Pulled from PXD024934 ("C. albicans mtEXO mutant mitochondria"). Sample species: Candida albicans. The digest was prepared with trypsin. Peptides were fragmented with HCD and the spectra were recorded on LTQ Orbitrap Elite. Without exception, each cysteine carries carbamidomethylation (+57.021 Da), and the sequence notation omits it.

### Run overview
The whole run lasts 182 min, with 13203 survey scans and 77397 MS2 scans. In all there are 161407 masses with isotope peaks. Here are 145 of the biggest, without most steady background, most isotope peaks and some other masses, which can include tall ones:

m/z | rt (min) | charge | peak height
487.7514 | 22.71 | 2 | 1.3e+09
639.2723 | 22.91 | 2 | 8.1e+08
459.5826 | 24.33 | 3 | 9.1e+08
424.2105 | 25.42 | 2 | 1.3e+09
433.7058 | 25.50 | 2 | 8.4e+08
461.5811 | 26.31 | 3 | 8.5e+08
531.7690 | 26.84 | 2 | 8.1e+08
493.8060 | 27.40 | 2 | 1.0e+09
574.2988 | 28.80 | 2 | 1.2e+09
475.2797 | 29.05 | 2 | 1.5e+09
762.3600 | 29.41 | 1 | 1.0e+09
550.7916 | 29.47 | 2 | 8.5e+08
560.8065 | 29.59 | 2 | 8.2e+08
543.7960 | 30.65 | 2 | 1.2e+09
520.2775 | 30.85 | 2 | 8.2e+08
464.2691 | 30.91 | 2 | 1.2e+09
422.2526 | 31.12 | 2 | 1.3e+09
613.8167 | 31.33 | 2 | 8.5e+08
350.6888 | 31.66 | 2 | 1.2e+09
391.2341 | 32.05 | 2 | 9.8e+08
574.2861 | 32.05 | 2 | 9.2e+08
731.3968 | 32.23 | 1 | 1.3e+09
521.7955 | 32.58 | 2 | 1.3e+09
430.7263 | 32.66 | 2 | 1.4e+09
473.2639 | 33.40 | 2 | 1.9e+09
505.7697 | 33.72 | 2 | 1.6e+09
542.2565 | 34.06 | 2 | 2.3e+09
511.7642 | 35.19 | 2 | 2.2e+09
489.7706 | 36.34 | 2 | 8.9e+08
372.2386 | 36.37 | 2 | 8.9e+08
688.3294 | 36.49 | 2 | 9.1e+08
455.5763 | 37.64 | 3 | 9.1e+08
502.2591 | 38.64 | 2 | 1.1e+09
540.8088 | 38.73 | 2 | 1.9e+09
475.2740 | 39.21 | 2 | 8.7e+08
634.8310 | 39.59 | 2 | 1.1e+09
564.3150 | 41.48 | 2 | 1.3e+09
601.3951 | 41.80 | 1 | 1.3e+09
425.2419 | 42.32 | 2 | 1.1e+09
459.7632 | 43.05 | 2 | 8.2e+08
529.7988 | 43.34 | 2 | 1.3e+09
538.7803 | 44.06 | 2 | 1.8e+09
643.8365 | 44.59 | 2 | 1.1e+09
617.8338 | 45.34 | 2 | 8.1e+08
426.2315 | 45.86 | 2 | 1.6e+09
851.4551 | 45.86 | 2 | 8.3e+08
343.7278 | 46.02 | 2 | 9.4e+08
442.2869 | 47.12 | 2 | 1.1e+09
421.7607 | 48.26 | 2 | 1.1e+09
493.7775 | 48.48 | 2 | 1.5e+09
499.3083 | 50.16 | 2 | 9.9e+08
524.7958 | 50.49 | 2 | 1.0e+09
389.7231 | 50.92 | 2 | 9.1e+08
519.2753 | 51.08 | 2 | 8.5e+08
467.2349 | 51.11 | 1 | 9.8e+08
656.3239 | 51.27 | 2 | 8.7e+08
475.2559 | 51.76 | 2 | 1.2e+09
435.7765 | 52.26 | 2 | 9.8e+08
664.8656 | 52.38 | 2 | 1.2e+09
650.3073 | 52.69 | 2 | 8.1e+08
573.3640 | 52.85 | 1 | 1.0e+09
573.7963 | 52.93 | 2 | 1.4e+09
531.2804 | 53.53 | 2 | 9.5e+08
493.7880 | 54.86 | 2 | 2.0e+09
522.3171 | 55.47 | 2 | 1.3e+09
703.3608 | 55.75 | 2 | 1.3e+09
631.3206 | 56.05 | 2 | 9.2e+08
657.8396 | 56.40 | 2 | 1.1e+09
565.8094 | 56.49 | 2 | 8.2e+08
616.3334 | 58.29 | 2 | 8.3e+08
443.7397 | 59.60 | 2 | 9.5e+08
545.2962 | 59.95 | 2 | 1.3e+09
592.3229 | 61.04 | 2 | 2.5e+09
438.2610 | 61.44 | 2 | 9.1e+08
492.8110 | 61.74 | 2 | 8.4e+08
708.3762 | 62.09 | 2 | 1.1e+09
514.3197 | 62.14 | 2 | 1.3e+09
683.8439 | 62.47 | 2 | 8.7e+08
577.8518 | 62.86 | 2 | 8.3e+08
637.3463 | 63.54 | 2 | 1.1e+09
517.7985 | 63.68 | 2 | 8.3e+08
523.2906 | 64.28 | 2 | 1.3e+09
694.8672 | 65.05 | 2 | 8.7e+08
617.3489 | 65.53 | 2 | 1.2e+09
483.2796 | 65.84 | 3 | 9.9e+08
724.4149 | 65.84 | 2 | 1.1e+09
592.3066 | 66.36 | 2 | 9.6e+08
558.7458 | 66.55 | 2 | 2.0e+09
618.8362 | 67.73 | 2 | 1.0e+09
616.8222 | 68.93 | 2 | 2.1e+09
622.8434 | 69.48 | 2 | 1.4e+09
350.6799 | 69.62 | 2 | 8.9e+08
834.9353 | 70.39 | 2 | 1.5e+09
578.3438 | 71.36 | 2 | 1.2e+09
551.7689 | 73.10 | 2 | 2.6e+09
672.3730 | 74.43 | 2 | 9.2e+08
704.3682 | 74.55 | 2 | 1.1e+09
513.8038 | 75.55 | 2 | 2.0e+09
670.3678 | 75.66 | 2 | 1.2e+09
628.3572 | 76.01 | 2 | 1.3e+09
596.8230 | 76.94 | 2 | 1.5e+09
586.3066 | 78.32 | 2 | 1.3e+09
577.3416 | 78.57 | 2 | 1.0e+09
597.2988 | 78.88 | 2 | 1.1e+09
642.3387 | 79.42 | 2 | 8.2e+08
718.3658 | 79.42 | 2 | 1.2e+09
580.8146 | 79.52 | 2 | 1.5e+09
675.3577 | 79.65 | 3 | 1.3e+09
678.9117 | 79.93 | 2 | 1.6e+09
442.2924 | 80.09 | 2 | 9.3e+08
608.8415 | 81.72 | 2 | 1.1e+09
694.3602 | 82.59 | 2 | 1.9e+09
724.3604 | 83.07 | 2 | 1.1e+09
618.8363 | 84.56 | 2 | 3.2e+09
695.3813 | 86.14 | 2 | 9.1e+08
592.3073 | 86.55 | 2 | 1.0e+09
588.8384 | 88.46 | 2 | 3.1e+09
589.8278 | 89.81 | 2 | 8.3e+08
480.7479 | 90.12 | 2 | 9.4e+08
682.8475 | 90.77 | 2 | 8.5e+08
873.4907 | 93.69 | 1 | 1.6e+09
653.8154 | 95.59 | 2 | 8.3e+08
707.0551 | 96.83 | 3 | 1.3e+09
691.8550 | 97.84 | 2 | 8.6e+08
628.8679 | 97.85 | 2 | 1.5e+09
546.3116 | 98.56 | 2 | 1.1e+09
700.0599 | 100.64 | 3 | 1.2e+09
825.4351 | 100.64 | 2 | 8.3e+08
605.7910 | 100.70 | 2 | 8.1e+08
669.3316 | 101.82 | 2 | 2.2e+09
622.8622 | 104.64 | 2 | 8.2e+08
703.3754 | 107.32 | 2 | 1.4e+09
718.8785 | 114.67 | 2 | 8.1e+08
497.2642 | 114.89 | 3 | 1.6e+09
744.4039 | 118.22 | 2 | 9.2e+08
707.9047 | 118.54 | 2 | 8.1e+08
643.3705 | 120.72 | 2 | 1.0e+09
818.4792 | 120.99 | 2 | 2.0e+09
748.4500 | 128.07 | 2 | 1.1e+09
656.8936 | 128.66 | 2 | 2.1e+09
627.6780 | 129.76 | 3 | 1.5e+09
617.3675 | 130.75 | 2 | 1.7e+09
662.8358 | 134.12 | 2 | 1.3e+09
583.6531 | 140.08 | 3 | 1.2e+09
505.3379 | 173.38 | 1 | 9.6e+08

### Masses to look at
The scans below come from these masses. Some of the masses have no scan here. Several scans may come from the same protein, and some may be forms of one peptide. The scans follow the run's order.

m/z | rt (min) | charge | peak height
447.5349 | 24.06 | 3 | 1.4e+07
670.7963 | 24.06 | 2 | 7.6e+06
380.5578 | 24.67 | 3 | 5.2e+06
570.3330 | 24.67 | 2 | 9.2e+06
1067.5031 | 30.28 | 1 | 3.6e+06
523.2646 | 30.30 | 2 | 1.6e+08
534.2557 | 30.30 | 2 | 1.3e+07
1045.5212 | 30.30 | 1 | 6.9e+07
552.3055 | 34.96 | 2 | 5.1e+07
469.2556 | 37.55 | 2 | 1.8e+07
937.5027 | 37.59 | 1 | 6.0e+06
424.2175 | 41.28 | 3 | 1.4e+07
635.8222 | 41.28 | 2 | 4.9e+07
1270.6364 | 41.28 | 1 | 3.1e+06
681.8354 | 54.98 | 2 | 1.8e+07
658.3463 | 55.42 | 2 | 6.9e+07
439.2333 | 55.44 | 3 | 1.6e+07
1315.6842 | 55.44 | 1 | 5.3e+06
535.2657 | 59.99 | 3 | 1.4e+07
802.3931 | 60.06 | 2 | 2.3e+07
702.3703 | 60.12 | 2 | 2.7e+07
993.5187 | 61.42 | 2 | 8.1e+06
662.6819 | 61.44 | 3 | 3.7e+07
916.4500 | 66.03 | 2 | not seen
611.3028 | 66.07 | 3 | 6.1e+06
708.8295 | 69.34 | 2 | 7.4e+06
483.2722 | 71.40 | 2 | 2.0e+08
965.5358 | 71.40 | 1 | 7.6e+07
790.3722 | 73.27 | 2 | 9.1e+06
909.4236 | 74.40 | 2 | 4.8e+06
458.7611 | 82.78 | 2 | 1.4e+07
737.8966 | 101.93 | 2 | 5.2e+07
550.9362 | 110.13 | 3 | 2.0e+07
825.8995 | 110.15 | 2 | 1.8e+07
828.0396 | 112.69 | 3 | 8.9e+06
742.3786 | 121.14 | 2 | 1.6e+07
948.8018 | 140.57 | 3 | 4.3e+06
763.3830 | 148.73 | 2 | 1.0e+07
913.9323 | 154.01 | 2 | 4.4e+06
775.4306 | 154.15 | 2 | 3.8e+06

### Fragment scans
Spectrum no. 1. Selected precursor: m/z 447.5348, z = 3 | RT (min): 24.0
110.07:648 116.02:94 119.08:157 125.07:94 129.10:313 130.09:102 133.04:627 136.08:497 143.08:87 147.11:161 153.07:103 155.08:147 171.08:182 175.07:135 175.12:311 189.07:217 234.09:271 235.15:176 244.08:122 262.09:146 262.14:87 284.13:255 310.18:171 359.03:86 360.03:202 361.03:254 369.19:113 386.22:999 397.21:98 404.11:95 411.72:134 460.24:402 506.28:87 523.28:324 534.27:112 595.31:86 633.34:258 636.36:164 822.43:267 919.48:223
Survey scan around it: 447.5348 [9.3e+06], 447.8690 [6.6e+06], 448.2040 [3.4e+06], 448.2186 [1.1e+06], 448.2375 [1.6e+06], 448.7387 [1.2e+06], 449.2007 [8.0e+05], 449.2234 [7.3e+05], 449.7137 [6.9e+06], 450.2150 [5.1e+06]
Fragment matches: 175.12 y1; 386.22 y3; 523.28 y4; 262.14 y4²⁺; 636.36 y5; 822.43 y7; 411.72 y7²⁺; 919.48 y8; 460.24 y8²⁺; 262.09 b2; 244.08 b2-H2O; 404.11 b3-H2O; 133.04 a1; 234.09 a2; 155.08 int(PG); 284.13 int(PGE); 397.21 int(PGEL); 534.27 int(PGELH); 110.07 H immonium
Likeliest peptide: CTCPGELHPNR
Est. probability: 0.99
Source protein: Beta-glucan synthesis-associated protein KRE6 (KRE6, P87023)

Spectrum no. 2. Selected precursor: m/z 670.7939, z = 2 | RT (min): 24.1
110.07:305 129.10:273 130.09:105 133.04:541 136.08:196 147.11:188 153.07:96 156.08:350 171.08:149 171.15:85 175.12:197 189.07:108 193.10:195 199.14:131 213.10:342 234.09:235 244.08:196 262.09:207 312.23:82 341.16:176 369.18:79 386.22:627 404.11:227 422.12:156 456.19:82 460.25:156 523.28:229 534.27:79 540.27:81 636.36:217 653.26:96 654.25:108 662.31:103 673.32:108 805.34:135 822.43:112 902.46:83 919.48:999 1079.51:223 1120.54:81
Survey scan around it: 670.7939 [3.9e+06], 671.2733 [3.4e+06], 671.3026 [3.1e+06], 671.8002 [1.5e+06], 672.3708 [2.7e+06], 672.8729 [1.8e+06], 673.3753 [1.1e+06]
The same neutral mass as scan 1, in a different charge state and at about the same time. Shared peaks include that scan's b2, y1, y3, y4, y5, y7, y8 and y8²⁺.
Fragment matches: 175.12 y1; 386.22 y3; 523.28 y4; 636.36 y5; 822.43 y7; 919.48 y8; 460.25 y8²⁺; 1079.51 y9; 540.27 y9²⁺; 262.09 b2; 422.12 b3; 902.46 y8-NH3; 244.08 b2-H2O; 404.11 b3-H2O; 133.04 a1; 234.09 a2; 534.27 int(PGELH); 110.07 H immonium
Likeliest peptide: CTCPGELHPNR
Est. probability: 0.90
Source protein: Beta-glucan synthesis-associated protein KRE6 (KRE6, P87023)

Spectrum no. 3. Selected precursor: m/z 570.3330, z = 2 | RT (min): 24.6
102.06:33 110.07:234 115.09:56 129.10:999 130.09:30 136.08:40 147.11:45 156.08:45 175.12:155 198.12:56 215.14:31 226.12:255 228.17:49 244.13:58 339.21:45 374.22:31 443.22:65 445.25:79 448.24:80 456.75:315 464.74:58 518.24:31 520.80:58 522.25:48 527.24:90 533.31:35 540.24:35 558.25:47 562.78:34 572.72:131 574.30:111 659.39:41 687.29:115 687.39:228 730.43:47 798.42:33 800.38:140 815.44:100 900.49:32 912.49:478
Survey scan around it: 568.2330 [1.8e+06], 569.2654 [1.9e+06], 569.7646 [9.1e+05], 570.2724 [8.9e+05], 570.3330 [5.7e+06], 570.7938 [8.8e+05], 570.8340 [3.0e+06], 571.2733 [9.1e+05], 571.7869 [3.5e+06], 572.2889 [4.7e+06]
Fragment matches: 175.12 y1; 374.22 y3; 445.25 y4; 574.30 y5; 687.39 y6; 815.44 y7; 912.49 y8; 456.75 y8²⁺; 520.80 y9²⁺; 228.17 b2; 798.42 y7-NH3; 448.24 y8-NH3²⁺; 339.21 b6-H2O²⁺; 102.06 E immonium
Likeliest peptide: VKPQLEAAQR
Est. probability: 0.99
Source protein: Branched-chain-amino-acid aminotransferase (BAT21, A0A1D8PH42)

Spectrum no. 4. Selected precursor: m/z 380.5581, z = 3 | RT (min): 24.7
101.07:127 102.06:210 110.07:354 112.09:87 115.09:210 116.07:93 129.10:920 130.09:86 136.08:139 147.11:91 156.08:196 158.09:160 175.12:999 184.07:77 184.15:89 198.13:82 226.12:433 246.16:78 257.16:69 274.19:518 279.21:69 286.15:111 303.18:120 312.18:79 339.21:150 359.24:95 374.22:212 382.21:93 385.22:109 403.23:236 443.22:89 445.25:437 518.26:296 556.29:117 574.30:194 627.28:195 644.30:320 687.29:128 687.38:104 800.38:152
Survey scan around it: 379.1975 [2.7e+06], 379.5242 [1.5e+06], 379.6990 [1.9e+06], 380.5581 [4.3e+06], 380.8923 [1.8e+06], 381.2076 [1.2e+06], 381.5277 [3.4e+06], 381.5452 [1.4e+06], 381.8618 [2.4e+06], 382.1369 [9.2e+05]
Same neutral mass as scan 3, in a different charge state and at about the same time. Shared peaks include that scan's y1, y3, y4, y5 and y6.
Fragment matches: 175.12 y1; 303.18 y2; 374.22 y3; 445.25 y4; 574.30 y5; 687.38 y6; 158.09 y1-NH3; 286.15 y2-NH3; 556.29 y5-H2O; 339.21 b6-H2O²⁺; 101.07 Q immonium; 102.06 E immonium; 112.09 R-NH3 immonium
Likeliest peptide: VKPQLEAAQR
Est. probability: 0.98
Source protein: Branched-chain-amino-acid aminotransferase (BAT21, A0A1D8PH42)

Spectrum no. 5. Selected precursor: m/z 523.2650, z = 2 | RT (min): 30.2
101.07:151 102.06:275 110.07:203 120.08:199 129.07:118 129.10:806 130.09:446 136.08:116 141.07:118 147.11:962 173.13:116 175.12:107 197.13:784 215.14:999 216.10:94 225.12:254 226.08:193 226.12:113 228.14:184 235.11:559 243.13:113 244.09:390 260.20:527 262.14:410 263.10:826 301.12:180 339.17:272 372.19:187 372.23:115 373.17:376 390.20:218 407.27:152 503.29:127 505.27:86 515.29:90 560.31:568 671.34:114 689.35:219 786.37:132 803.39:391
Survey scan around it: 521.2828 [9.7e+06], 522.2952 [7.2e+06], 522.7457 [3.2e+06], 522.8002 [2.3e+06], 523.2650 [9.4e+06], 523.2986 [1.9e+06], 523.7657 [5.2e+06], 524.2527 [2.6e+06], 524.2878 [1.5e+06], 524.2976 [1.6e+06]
Fragment matches: 147.11 y1; 262.14 y2; 390.20 y3; 503.29 y4; 560.31 y5; 689.35 y6; 803.39 y7; 243.13 b2; 129.10 y1-H2O; 130.09 y1-NH3; 372.19 y3-H2O; 373.17 y3-NH3; 671.34 y6-H2O; 786.37 y7-NH3; 225.12 b2-H2O; 339.17 b3-H2O; 102.06 a1; 215.14 a2; 216.10 int(NE-CO); 226.08 int(NE-H2O); 228.14 int(LN); 244.09 int(NE); 301.12 int(NEG); 101.07 Q immonium
Likeliest peptide: ELNEGLQDK
Est. probability: 0.99
Source protein: Oleate-induced peroxisomal protein POX18 (CAALFM_C301420CA, Q5AJ84)

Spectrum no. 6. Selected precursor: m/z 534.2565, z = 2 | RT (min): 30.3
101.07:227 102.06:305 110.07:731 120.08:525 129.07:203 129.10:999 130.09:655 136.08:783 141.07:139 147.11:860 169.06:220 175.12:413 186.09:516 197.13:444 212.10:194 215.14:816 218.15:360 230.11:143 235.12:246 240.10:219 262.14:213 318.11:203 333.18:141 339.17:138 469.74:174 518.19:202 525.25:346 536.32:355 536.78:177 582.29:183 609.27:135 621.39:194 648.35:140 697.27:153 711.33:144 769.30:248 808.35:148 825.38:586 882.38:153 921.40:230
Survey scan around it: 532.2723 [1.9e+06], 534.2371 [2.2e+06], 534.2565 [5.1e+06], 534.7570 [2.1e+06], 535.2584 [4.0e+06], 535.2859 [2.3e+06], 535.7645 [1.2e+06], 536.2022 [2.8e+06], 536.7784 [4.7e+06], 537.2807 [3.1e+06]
Relative to scan 5, the neutral mass is about 21.98 Da heavier. Recurring here: scan 5's y1 and y2. Shifted by that mass: that scan's y6 to 711.33, y7 to 825.38.
Fragment matches: 147.11 y1; 262.14 y2; 711.33 y6; 825.38 y7; 469.74 y8²⁺; 921.40 b8; 129.10 y1-H2O; 130.09 y1-NH3; 808.35 y7-NH3; 339.17 b3-H2O; 102.06 a1; 215.14 a2; 525.25 prec-H2O²⁺; 101.07 Q immonium
Likeliest peptide: ELNEGLQDK, carrying a sodium ion in place of a proton (+21.982 Da) at an undetermined site
Est. probability: 0.90
Source protein: Oleate-induced peroxisomal protein POX18 (CAALFM_C301420CA, Q5AJ84)

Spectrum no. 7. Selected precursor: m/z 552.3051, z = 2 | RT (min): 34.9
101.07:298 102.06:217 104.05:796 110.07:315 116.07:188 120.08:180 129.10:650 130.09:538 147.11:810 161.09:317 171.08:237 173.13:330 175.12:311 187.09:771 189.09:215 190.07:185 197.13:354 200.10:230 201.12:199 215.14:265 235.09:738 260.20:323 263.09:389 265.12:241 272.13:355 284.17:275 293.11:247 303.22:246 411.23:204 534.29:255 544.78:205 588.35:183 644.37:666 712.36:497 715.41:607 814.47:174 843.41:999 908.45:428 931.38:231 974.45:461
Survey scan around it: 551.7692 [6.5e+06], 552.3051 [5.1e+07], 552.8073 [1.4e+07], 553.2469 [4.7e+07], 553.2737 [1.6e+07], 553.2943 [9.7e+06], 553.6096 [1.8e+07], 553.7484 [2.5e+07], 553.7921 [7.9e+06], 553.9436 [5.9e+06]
Fragment matches: 147.11 y1; 644.37 y6; 715.41 y7; 814.47 y8; 189.09 b2; 129.10 y1-H2O; 130.09 y1-NH3; 171.08 b2-H2O; 272.13 b3-H2O; 161.09 a2; 411.23 int(APLE); 102.06 E immonium
Likeliest peptide: TSTVAPLEASK
Est. probability: 0.99
Source protein: Branched-chain-amino-acid aminotransferase (BAT21, A0A1D8PH42)

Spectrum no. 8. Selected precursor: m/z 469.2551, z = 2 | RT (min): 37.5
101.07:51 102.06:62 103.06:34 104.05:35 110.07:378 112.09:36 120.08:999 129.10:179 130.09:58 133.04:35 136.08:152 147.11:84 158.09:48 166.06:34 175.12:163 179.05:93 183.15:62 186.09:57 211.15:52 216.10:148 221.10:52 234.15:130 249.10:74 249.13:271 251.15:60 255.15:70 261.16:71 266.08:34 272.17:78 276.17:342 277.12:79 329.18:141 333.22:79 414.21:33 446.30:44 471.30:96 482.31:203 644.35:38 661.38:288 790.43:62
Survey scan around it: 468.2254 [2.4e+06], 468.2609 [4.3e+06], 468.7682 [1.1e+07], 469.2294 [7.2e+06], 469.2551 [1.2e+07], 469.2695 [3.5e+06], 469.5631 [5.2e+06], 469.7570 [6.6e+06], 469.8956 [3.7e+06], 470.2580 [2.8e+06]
Fragment matches: 147.11 y1; 234.15 y2; 333.22 y3; 446.30 y4; 790.43 y7; 277.12 b2; 129.10 y1-H2O; 130.09 y1-NH3; 249.13 a2; 216.10 int(SQ); 329.18 int(SQL); 101.07 Q immonium; 102.06 E immonium; 120.08 F immonium
Likeliest peptide: FESQLVSK
Est. probability: 0.99
Source protein: Mlp1p (MLP1, A0A1D8PL86)

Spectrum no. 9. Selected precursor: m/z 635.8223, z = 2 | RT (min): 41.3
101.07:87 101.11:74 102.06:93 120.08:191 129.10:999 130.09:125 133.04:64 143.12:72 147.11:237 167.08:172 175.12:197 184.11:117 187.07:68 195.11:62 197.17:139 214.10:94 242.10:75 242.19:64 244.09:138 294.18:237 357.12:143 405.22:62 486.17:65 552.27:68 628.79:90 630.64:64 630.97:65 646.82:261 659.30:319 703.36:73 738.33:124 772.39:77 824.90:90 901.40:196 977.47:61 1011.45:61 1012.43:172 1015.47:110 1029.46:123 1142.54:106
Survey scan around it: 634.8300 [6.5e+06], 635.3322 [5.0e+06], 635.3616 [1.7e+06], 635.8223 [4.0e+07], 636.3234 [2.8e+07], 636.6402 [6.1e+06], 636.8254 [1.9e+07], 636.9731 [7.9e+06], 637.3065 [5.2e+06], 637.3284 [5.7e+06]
Fragment matches: 147.11 y1; 294.18 y2; 552.27 y4; 738.33 y6; 901.40 y7; 1029.46 y8; 1142.54 y9; 242.19 b2; 977.47 b8; 129.10 y1-H2O; 130.09 y1-NH3; 405.22 y3-H2O; 1011.45 y8-H2O; 1012.43 y8-NH3; 101.11 a1; 101.07 Q immonium; 102.06 E immonium; 120.08 F immonium
Likeliest peptide: KIQYGEEEFK
Est. probability: 0.99
Source protein: Branched-chain-amino-acid aminotransferase (BAT21, A0A1D8PH42)

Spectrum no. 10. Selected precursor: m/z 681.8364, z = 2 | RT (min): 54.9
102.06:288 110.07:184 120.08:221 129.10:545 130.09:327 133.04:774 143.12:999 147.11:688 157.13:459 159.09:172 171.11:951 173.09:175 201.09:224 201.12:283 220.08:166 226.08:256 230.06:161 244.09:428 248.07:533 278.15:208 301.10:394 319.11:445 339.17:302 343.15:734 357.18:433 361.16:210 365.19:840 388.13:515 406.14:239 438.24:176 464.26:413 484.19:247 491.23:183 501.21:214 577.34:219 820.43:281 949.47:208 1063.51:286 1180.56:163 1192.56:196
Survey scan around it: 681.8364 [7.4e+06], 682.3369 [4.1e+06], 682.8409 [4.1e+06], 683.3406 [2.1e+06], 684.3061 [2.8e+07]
Fragment matches: 147.11 y1; 278.15 y2; 365.19 y3; 464.26 y4; 577.34 y5; 820.43 y7; 949.47 y8; 1063.51 y9; 1192.56 y10; 171.11 b2; 129.10 y1-H2O; 130.09 y1-NH3; 143.12 a2; 339.17 int(NEL-H2O); 357.18 int(NEL); 102.06 E immonium
Likeliest peptide: VAENENELVSMK
Est. probability: 0.99
Source protein: Mlp1p (MLP1, A0A1D8PL86)

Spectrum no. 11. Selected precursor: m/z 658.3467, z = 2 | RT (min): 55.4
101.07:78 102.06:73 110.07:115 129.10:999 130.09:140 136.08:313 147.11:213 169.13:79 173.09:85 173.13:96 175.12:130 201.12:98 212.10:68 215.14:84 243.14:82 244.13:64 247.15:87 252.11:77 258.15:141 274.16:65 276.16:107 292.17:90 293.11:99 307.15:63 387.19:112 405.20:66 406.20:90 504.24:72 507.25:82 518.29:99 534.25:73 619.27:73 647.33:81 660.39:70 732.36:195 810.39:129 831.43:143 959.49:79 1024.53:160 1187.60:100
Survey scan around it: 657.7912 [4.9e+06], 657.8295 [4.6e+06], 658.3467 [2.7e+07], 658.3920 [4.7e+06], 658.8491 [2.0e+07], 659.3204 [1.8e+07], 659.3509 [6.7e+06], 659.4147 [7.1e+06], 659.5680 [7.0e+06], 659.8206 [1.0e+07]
Fragment matches: 147.11 y1; 276.16 y2; 405.20 y3; 518.29 y4; 647.33 y5; 810.39 y6; 1024.53 y8; 1187.60 y9; 292.17 b2; 129.10 y1-H2O; 130.09 y1-NH3; 258.15 y2-H2O; 387.19 y3-H2O; 274.16 b2-H2O; 406.20 int(IYE); 507.25 int(TIYE); 102.06 E immonium; 136.08 Y immonium
Likeliest peptide: KYTIYEIEEK
Est. probability: 0.99
Source protein: Branched-chain-amino-acid aminotransferase (BAT21, A0A1D8PH42)
Probably mixed in: GATEQVLDEAER (2+, m/z 659.32): 175.12 y1; 504.24 y4; 619.27 y5; 732.36 y6; 831.43 y7; 959.49 y8

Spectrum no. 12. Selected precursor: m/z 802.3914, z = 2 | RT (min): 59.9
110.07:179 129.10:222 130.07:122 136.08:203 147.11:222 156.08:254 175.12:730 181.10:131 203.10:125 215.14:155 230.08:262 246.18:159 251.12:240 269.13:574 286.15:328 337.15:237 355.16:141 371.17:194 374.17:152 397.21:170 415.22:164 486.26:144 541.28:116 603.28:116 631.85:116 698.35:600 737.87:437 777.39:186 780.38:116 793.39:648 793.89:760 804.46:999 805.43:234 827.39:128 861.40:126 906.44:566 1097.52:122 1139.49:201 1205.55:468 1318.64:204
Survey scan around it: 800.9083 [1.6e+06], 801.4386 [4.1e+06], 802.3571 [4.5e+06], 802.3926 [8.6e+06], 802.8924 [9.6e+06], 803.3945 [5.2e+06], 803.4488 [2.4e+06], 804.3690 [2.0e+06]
Fragment matches: 175.12 y1; 777.39 y6; 906.44 y7; 1205.55 y10; 603.28 y10²⁺; 1318.64 y11; 737.87 y12²⁺; 286.15 b2; 698.35 b6; 827.39 b7; 374.17 y3-NH3; 269.13 b2-NH3; 793.39 prec-H2O²⁺; 793.89 prec-H2O²⁺ M+1
Likeliest peptide: ERLPSDEWTVSER
Est. probability: 0.99
Source protein: Branched-chain-amino-acid aminotransferase (BAT21, A0A1D8PH42)

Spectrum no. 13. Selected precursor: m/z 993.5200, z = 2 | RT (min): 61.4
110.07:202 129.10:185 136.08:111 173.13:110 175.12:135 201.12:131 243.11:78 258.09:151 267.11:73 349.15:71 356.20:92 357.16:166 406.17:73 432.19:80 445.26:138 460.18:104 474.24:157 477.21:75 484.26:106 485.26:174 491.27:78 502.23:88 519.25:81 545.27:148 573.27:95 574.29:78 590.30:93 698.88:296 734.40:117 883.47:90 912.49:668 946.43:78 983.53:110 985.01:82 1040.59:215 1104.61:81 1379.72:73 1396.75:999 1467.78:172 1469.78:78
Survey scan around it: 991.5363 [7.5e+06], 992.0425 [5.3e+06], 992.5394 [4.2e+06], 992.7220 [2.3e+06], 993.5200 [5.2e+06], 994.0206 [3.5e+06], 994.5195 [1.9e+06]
Relative to scan 4, the neutral mass is about 846.37 Da heavier. Recurring here: that scan's y1, y4 and y5.
Fragment matches: 175.12 y1; 445.26 y4; 574.29 y5; 912.49 y8; 1040.59 y9; 1396.75 y12; 698.88 y12²⁺; 1467.78 y13; 734.40 y13²⁺; 356.20 b4; 519.25 b5; 590.30 b6; 1379.72 y12-NH3; 502.23 b5-NH3; 573.27 b6-NH3; 491.27 a5; 985.01 prec-NH3²⁺; 243.11 int(GAN); 258.09 int(PC); 349.15 int(ANY); 357.16 int(PCV); 406.17 int(GANY); 485.26 int(PCVK); 136.08 Y immonium
Likeliest peptide: LGANYAPCVKPQLEAAQR
Est. probability: 0.90
Source protein: Branched-chain-amino-acid aminotransferase (BAT21, A0A1D8PH42)

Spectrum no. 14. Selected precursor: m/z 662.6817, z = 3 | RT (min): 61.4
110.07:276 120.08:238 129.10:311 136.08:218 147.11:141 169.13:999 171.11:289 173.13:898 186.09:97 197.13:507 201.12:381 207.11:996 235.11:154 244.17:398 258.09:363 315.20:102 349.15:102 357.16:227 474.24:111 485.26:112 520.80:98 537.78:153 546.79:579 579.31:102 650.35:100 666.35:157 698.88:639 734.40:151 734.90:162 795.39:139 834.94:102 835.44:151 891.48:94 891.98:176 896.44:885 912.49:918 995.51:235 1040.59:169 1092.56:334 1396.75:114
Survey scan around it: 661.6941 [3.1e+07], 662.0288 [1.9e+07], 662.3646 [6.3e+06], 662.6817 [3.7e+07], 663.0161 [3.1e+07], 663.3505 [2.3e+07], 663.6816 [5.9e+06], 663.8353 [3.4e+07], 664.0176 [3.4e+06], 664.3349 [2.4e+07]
Same neutral mass as scan 13, at another charge and at about the same time. The peaks in common include that scan's y8, y9, y12, y12²⁺ and y13²⁺.
Fragment matches: 912.49 y8; 1040.59 y9; 520.80 y9²⁺; 650.35 y11²⁺; 1396.75 y12; 698.88 y12²⁺; 734.40 y13²⁺; 171.11 b2; 537.78 b10²⁺; 349.15 int(ANY); 357.16 int(PCV); 485.26 int(PCVK); 136.08 Y immonium; 734.90 y13²⁺ M+1
Likeliest peptide: LGANYAPCVKPQLEAAQR
Est. probability: 0.90
Source protein: Branched-chain-amino-acid aminotransferase (BAT21, A0A1D8PH42)

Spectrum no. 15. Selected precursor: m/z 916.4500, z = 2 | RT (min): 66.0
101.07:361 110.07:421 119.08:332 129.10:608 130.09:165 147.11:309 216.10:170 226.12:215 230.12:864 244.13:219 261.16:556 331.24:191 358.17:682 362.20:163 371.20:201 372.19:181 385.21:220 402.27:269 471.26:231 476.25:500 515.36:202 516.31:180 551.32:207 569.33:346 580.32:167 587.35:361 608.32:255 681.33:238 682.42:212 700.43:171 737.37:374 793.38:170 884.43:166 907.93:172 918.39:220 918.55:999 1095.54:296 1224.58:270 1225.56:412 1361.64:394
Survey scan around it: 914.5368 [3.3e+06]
Fragment matches: 147.11 y1; 261.16 y2; 476.25 y4; 1095.54 y9; 1224.58 y10; 1361.64 y11; 681.33 y11²⁺; 230.12 b2; 358.17 b3; 471.26 b4; 608.32 b5; 737.37 b6; 884.43 b7; 129.10 y1-H2O; 130.09 y1-NH3; 244.13 y2-NH3; 371.20 y3-H2O; 372.19 y3-NH3; 793.38 y13-NH3²⁺; 1225.56 b10-H2O; 580.32 a5; 907.93 prec-NH3²⁺; 216.10 int(SQ); 101.07 Q immonium; 110.07 H immonium
Likeliest peptide: TQQLHEFEETLSQNK
Est. probability: 0.99
Source protein: Mlp1p (MLP1, A0A1D8PL86)

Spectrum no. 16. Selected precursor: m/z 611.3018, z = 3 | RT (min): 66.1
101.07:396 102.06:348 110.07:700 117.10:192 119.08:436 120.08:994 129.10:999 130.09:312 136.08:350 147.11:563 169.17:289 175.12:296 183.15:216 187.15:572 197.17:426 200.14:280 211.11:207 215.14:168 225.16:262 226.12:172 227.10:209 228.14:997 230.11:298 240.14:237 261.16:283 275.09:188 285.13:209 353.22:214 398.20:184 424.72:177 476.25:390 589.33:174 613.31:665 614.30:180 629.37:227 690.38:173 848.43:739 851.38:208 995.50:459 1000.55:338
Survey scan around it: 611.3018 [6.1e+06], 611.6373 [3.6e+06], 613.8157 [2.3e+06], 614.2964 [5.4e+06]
The same neutral mass as scan 15, at another charge and at about the same time. Shared peaks include that scan's b2, y1, y2 and y4.
Fragment matches: 147.11 y1; 261.16 y2; 476.25 y4; 589.33 y5; 690.38 y6; 230.11 b2; 129.10 y1-H2O; 130.09 y1-NH3; 101.07 Q immonium; 102.06 E immonium; 110.07 H immonium; 120.08 F immonium
Likeliest peptide: TQQLHEFEETLSQNK
Est. probability: 0.90
Source protein: Mlp1p (MLP1, A0A1D8PL86)

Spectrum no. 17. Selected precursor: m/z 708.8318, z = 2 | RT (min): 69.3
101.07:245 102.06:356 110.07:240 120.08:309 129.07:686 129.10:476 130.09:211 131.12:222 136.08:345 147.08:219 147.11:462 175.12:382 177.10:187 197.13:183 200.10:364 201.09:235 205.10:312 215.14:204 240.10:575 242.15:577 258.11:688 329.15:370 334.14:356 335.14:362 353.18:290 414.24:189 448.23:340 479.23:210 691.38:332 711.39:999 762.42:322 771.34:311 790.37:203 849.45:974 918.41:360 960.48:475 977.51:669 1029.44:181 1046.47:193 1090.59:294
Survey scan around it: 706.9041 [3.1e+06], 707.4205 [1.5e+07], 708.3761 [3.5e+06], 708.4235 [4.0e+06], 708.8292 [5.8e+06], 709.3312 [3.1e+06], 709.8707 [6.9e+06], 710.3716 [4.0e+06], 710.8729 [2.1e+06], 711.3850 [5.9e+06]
Fragment matches: 147.11 y1; 479.23 y4; 771.34 y6; 918.41 y7; 1046.47 y8; 258.11 b2; 129.10 y1-H2O; 130.09 y1-NH3; 1029.44 y8-NH3; 240.10 b2-H2O; 353.18 b3-H2O; 102.06 a1; 101.07 Q immonium; 120.08 F immonium; 136.08 Y immonium
Likeliest peptide: EQIQFYENSMK
Est. probability: 0.99
Source protein: Mlp1p (MLP1, A0A1D8PL86)

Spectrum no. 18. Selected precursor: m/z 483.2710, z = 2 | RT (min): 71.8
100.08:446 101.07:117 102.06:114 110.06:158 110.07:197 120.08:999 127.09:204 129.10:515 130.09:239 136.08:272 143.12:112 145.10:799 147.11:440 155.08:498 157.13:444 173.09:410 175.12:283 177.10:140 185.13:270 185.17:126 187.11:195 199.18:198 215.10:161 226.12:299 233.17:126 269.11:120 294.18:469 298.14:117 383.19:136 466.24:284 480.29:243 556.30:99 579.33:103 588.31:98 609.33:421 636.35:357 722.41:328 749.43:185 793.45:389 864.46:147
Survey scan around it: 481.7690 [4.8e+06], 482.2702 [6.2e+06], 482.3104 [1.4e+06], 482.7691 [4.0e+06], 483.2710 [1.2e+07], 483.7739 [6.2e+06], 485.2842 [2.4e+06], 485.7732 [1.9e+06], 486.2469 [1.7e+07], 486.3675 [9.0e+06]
Fragment matches: 147.11 y1; 294.18 y2; 480.29 y4; 609.33 y5; 722.41 y6; 793.45 y7; 173.09 b2; 129.10 y1-H2O; 130.09 y1-NH3; 155.08 b2-H2O; 226.12 b3-H2O; 145.10 a2; 157.13 int(AI-CO); 185.13 int(AI); 187.11 int(SV); 102.06 E immonium; 120.08 F immonium
Likeliest peptide: ATAIESVFK
Est. probability: 0.99
Source protein: Oleate-induced peroxisomal protein POX18 (CAALFM_C301420CA, Q5AJ84)
Probably mixed in: VDLGIGAYR (2+, m/z 482.27): 175.12 y1; 215.10 b2; 466.24 y4; 579.33 y5; 636.35 y6; 749.43 y7; 864.46 y8

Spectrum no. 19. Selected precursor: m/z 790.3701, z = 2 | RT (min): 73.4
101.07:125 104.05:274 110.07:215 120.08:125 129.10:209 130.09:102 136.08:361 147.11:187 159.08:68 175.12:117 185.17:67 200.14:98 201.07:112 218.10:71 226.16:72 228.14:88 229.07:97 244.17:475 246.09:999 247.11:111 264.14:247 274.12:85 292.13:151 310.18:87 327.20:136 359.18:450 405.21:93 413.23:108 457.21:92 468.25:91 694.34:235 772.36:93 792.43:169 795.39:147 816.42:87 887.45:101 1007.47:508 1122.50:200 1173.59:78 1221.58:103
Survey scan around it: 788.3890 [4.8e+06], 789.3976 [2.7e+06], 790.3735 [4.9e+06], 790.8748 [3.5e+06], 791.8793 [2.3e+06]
Fragment matches: 147.11 y1; 310.18 y2; 468.25 y4; 694.34 y6; 795.39 y7; 1007.47 y9; 1122.50 y10; 1221.58 y11; 246.09 b2; 359.18 b3; 129.10 y1-H2O; 130.09 y1-NH3; 229.07 b2-NH3; 218.10 a2; 159.08 int(SA); 200.14 int(NL-CO); 228.14 int(NL); 327.20 int(NLV); 104.05 M immonium; 136.08 Y immonium
Likeliest peptide: MNLVDPDTPESAYK
Est. probability: 0.99
Source protein: Beta-glucan synthesis-associated protein KRE6 (KRE6, P87023)
Probably mixed in: QYLSAQASAVEADPK (2+, m/z 789.40): 244.17 y2; 292.13 b2; 405.21 b3; 816.42 y8; 887.45 y9; 1173.59 y12

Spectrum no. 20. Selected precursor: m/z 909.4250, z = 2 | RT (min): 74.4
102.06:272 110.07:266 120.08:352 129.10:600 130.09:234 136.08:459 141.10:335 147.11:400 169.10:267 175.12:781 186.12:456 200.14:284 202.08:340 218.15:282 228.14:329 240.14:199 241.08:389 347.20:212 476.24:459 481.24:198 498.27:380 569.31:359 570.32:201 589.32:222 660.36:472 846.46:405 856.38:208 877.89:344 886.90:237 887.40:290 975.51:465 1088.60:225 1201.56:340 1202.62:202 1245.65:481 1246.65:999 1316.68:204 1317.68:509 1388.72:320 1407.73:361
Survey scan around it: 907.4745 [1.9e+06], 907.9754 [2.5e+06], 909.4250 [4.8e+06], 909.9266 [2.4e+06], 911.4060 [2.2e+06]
Fragment matches: 147.11 y1; 218.15 y2; 347.20 y3; 476.24 y4; 589.32 y5; 660.36 y6; 846.46 y8; 975.51 y9; 1088.60 y10; 1202.62 y11; 1316.68 y12; 129.10 y1-H2O; 130.09 y1-NH3; 200.14 y2-H2O; 241.08 b2-H2O; 102.06 a1
Likeliest peptide: EEENNNLESVAIEEAK
Est. probability: 0.99
Source protein: Mlp1p (MLP1, A0A1D8PL86)

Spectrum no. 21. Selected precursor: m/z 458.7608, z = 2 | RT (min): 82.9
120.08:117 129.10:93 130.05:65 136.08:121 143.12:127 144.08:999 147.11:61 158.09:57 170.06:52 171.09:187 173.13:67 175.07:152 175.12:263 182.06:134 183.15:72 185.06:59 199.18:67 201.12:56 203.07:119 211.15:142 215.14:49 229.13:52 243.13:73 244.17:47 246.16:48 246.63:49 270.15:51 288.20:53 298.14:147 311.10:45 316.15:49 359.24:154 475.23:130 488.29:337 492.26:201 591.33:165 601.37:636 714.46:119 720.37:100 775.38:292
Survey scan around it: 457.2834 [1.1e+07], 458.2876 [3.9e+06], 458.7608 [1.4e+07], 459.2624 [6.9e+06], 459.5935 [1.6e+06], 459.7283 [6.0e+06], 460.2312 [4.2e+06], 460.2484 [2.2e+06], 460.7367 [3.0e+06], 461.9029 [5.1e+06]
Fragment matches: 175.12 y1; 246.16 y2; 359.24 y3; 488.29 y4; 601.37 y5; 714.46 y6; 203.07 b2; 316.15 b3; 158.09 y1-NH3; 229.13 y2-NH3; 185.06 b2-H2O; 298.14 b3-H2O; 175.07 a2
Likeliest peptide: DSILELAR
Est. probability: 0.99
Source protein: Branched-chain-amino-acid aminotransferase (BAT21, A0A1D8PH42)

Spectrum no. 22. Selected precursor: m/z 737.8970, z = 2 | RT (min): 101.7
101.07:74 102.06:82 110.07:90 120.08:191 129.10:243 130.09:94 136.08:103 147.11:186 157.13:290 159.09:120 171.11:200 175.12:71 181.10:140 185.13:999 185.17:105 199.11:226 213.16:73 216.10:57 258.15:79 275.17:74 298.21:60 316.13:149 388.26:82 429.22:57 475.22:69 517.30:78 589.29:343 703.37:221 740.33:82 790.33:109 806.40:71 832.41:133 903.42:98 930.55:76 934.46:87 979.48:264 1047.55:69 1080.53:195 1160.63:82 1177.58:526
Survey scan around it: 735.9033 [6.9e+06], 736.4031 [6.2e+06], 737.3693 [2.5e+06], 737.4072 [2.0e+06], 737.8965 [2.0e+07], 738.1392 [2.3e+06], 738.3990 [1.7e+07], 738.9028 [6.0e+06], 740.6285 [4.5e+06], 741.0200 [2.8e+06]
Fragment matches: 147.11 y1; 275.17 y2; 388.26 y3; 517.30 y4; 703.37 y6; 832.41 y7; 979.48 y8; 1080.53 y9; 1177.58 y10; 589.29 y10²⁺; 185.13 b2; 298.21 b3; 129.10 y1-H2O; 130.09 y1-NH3; 258.15 y2-NH3; 157.13 a2; 171.11 int(PT-CO); 181.10 int(PT-H2O); 199.11 int(PT); 475.22 int(PTFE); 101.07 Q immonium; 102.06 E immonium; 120.08 F immonium
Likeliest peptide: IALPTFEGEELQK
Est. probability: 0.99
Source protein: Branched-chain-amino-acid aminotransferase (BAT21, A0A1D8PH42)

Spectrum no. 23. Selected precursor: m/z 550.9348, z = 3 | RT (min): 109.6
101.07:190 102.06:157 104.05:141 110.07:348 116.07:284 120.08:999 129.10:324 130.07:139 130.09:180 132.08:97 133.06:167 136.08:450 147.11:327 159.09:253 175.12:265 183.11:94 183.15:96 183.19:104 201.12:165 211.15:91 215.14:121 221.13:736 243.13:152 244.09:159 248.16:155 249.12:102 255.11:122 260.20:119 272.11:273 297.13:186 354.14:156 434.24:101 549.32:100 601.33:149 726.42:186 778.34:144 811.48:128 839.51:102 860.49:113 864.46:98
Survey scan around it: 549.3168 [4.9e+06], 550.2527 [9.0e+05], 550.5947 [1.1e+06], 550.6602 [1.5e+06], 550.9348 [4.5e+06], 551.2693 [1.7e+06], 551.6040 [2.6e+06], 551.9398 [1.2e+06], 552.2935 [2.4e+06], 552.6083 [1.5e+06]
Fragment matches: 147.11 y1; 248.16 y2; 434.24 y3; 249.12 b2; 129.10 y1-H2O; 130.09 y1-NH3; 116.07 y2-NH3²⁺; 221.13 a2; 215.14 int(LE-CO); 243.13 int(LE); 354.14 int(TDH); 102.06 E immonium; 104.05 M immonium; 110.07 H immonium; 120.08 F immonium; 159.09 W immonium
Likeliest peptide: TFTDHMLEIEWTK
Est. probability: 0.90
Source protein: Branched-chain-amino-acid aminotransferase (BAT21, A0A1D8PH42)

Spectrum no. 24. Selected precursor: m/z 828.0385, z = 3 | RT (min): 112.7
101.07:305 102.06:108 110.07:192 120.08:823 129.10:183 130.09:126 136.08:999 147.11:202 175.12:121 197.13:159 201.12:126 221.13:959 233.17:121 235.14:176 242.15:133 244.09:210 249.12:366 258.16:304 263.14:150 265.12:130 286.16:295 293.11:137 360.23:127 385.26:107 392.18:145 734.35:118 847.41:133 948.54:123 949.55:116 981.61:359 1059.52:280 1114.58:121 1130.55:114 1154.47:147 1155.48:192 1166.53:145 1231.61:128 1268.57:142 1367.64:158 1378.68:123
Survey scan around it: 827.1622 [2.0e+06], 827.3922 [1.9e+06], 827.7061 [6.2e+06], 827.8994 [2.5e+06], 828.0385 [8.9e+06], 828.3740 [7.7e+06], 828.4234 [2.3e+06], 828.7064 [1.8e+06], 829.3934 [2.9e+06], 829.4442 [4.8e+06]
Fragment matches: 147.11 y1; 734.35 y6; 1059.52 y9; 1130.55 y10; 1231.61 y11; 1378.68 y12; 249.12 b2; 129.10 y1-H2O; 130.09 y1-NH3; 221.13 a2; 244.09 int(DQ); 265.12 int(YE-CO); 293.11 int(YE); 101.07 Q immonium; 102.06 E immonium; 110.07 H immonium; 120.08 F immonium; 136.08 Y immonium
Likeliest peptide: TFYEGDDQFFTAPDLHYDATK selected as M+1
Est. probability: 0.45
Not ruled out: TFYEGDDQFFTAPDIHYDATK selected as M+1, 0.45
Source protein: Beta-glucan synthesis-associated protein KRE6 (KRE6, P87023) (or a close relative)

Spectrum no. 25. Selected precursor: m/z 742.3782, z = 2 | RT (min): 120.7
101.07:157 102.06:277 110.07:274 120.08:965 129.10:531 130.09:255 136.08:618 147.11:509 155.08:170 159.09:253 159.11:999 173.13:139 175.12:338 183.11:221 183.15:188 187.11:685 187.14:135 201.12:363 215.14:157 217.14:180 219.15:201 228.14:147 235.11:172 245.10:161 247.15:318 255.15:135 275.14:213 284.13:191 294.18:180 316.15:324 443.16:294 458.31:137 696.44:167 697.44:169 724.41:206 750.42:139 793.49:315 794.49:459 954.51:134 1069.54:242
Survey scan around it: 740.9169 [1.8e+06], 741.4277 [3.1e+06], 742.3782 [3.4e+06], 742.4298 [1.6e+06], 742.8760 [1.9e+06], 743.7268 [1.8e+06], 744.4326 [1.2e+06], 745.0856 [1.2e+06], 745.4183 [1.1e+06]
Fragment matches: 147.11 y1; 294.18 y2; 750.42 y7; 954.51 y9; 1069.54 y10; 187.11 b2; 316.15 b3; 129.10 y1-H2O; 130.09 y1-NH3; 159.11 a2; 102.06 E immonium; 120.08 F immonium
Likeliest peptide: SVEVDGFNASALFK
Est. probability: 0.99
Source protein: Oleate-induced peroxisomal protein POX18 (CAALFM_C301420CA, Q5AJ84)

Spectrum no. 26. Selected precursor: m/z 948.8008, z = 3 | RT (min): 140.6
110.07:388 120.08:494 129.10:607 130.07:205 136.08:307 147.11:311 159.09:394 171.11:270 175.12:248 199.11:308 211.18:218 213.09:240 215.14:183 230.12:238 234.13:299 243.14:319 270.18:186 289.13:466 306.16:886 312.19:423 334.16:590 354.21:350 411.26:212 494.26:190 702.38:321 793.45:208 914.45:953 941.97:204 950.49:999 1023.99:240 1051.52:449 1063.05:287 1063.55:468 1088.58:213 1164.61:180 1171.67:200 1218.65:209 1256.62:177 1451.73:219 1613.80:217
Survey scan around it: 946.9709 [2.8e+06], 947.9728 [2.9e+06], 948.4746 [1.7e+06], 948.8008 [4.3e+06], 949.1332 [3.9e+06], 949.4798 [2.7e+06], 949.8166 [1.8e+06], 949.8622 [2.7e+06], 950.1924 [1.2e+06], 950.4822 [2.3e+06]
Fragment matches: 175.12 y1; 702.38 y6; 914.45 y8; 1051.52 y9; 1164.61 y10; 1613.80 y14; 1063.05 y19²⁺; 334.16 b2; 306.16 a2; 171.11 int(IG); 199.11 int(PT); 213.09 int(DP); 215.14 int(TL); 312.19 int(PTL); 110.07 H immonium; 120.08 F immonium; 136.08 Y immonium; 159.09 W immonium; 1063.55 y19²⁺ M+1
Likeliest peptide: WFVGDDPTLTVYSQALHPDGNIGWR
Est. probability: 0.90
Source protein: Beta-glucan synthesis-associated protein KRE6 (KRE6, P87023)

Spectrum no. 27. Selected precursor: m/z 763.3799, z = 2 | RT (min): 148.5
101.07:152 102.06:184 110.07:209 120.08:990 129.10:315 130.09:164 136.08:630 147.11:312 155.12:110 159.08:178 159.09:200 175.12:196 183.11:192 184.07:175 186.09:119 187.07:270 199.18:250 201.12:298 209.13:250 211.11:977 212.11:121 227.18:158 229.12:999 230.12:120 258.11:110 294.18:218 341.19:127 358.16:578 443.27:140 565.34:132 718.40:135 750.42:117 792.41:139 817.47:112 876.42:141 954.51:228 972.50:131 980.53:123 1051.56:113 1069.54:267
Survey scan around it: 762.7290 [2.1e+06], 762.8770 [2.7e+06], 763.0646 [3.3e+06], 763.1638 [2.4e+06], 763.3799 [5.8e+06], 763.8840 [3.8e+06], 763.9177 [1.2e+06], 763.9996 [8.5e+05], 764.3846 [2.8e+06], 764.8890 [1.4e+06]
Against scan 25, the neutral mass is about 42.00 Da heavier. Shared peaks include scan 25's y1, y2, y7, y9 and y10. Shifted by that mass: that scan's b2 to 229.12, b3 to 358.16.
Fragment matches: 147.11 y1; 294.18 y2; 565.34 y5; 750.42 y7; 954.51 y9; 1069.54 y10; 229.12 b2; 358.16 b3; 129.10 y1-H2O; 130.09 y1-NH3; 211.11 b2-H2O; 102.06 a1; 201.12 a2; 159.08 int(AS); 186.09 int(NA); 120.08 F immonium
Likeliest peptide: (+42.01)-SVEVDGFNASALFK
Est. probability: 0.90
Source protein: Oleate-induced peroxisomal protein POX18 (CAALFM_C301420CA, Q5AJ84)

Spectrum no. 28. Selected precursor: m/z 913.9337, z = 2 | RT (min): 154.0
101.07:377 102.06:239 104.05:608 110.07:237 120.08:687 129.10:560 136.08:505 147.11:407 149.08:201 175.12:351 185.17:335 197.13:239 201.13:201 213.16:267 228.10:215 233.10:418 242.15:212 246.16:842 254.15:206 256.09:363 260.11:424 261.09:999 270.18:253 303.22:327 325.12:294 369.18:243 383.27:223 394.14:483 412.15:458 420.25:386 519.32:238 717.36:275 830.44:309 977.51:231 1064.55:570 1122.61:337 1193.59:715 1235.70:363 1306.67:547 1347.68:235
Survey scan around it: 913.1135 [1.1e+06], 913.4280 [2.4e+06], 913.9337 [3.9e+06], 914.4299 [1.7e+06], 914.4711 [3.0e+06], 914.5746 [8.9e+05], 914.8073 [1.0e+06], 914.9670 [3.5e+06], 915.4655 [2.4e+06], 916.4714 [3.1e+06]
Fragment matches: 175.12 y1; 246.16 y2; 717.36 y6; 830.44 y7; 977.51 y8; 1064.55 y9; 1193.59 y10; 1306.67 y11; 261.09 b2; 233.10 a2; 242.15 int(QL); 260.11 int(MQ); 101.07 Q immonium; 102.06 E immonium; 104.05 M immonium; 120.08 F immonium
Likeliest peptide: MEMQLESFINELDAR selected as M+1
Est. probability: 0.99
Source protein: Mlp1p (MLP1, A0A1D8PL86)

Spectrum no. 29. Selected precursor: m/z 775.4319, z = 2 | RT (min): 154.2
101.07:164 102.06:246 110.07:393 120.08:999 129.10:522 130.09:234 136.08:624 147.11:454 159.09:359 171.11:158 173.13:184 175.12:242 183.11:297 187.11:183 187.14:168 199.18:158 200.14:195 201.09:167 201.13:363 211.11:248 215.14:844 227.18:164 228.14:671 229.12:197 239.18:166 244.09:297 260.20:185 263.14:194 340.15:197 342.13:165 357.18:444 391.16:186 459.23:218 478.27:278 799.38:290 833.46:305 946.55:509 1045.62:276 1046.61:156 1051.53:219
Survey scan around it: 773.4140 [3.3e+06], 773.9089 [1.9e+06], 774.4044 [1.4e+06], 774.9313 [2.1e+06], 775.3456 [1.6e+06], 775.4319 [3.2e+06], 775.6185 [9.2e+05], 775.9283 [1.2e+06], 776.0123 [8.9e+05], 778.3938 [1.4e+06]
Fragment matches: 147.11 y1; 260.20 y2; 478.27 y4; 833.46 y7; 946.55 y8; 1045.62 y9; 228.14 b2; 357.18 b3; 129.10 y1-H2O; 130.09 y1-NH3; 211.11 b2-NH3; 340.15 b3-NH3; 200.14 a2; 244.09 int(NE); 391.16 int(NEF); 101.07 Q immonium; 102.06 E immonium; 120.08 F immonium
Likeliest peptide: LNEFVLNLQSMLK selected as M+1
Est. probability: 0.99
Source protein: Mlp1p (MLP1, A0A1D8PL86)

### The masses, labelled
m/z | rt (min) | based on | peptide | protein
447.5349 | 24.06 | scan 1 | CTCPGELHPNR | KRE6
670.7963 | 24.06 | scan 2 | CTCPGELHPNR | KRE6
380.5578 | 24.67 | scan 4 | VKPQLEAAQR | BAT21
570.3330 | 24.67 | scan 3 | VKPQLEAAQR | BAT21
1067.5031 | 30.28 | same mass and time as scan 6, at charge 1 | ELNEGLQDK, carrying a sodium ion in place of a proton (+21.982 Da) at an undetermined site | Oleate-induced peroxisomal protein POX18 (Q5AJ84)
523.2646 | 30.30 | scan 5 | ELNEGLQDK | Oleate-induced peroxisomal protein POX18 (Q5AJ84)
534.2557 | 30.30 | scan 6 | ELNEGLQDK with a sodium ion in place of a proton (+21.982 Da) (unlocalised) | Oleate-induced peroxisomal protein POX18 (Q5AJ84)
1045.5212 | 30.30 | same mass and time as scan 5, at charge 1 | ELNEGLQDK | Oleate-induced peroxisomal protein POX18 (Q5AJ84)
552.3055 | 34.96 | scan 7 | TSTVAPLEASK | BAT21
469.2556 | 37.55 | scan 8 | FESQLVSK | MLP1
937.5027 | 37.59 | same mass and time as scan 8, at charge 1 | FESQLVSK | MLP1
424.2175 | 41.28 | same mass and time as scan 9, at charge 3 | KIQYGEEEFK | BAT21
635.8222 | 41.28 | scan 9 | KIQYGEEEFK | BAT21
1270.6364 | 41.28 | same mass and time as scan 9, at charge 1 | KIQYGEEEFK | BAT21
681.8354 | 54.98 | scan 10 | VAENENELVSMK | MLP1
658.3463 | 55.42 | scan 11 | KYTIYEIEEK | BAT21
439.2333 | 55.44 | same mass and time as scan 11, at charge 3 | KYTIYEIEEK | BAT21
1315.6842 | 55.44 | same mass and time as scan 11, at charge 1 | KYTIYEIEEK | BAT21
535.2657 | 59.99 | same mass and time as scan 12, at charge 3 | ERLPSDEWTVSER | BAT21
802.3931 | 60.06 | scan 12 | ERLPSDEWTVSER | BAT21
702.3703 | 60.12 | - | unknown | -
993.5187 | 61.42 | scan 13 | LGANYAPCVKPQLEAAQR | BAT21
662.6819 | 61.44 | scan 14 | LGANYAPCVKPQLEAAQR | BAT21
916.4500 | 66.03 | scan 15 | TQQLHEFEETLSQNK | MLP1
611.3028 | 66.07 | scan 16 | TQQLHEFEETLSQNK | MLP1
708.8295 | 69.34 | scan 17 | EQIQFYENSMK | MLP1
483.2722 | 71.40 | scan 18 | ATAIESVFK | Oleate-induced peroxisomal protein POX18 (Q5AJ84)
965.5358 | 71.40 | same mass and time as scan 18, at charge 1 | ATAIESVFK | Oleate-induced peroxisomal protein POX18 (Q5AJ84)
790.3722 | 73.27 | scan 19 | MNLVDPDTPESAYK | KRE6
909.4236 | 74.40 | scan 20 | EEENNNLESVAIEEAK | MLP1
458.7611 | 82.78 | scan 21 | DSILELAR | BAT21
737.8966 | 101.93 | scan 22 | IALPTFEGEELQK | BAT21
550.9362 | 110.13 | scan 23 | TFTDHMLEIEWTK | BAT21
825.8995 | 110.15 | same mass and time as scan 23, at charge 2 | TFTDHMLEIEWTK | BAT21
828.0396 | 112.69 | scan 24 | TFYEGDDQFFTAPDLHYDATK selected as M+1 (I or L uncertain) | KRE6 (or a close relative)
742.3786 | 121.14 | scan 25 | SVEVDGFNASALFK | Oleate-induced peroxisomal protein POX18 (Q5AJ84)
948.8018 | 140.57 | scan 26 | WFVGDDPTLTVYSQALHPDGNIGWR | KRE6
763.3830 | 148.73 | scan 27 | (+42.01)-SVEVDGFNASALFK | Oleate-induced peroxisomal protein POX18 (Q5AJ84)
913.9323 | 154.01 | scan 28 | MEMQLESFINELDAR selected as M+1 | MLP1
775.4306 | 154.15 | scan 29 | LNEFVLNLQSMLK selected as M+1 | MLP1

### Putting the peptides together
- Scans 1, 2, 19, 24 and 26: 4 peptides of Beta-glucan synthesis-associated protein KRE6 (KRE6, P87023). These scans cover residues 329-342, 365-385, 504-514 and 624-648 of its 740 residues. 1 of the peptides could also come from a close relative.
- Scans 3, 4, 7, 9, 11, 12, 13, 14, 21, 22 and 23: 9 peptides of Branched-chain-amino-acid aminotransferase (BAT21, A0A1D8PH42). These scans cover residues 22-32, 55-67, 130-142, 225-242, 294-324 and 377-386 of its 393 residues.
- Scans 5, 6, 18, 25 and 27: 3 peptides of Oleate-induced peroxisomal protein POX18 (CAALFM_C301420CA, Q5AJ84). These scans cover residues 2-24 and 111-119 of its 127 residues.
- Scans 8, 10, 15, 16, 17, 20, 28 and 29: 7 peptides of Mlp1p (MLP1, A0A1D8PL86). These scans cover residues 554-568, 577-587, 614-625, 717-732, 871-893 and 927-939 of its 1832 residues.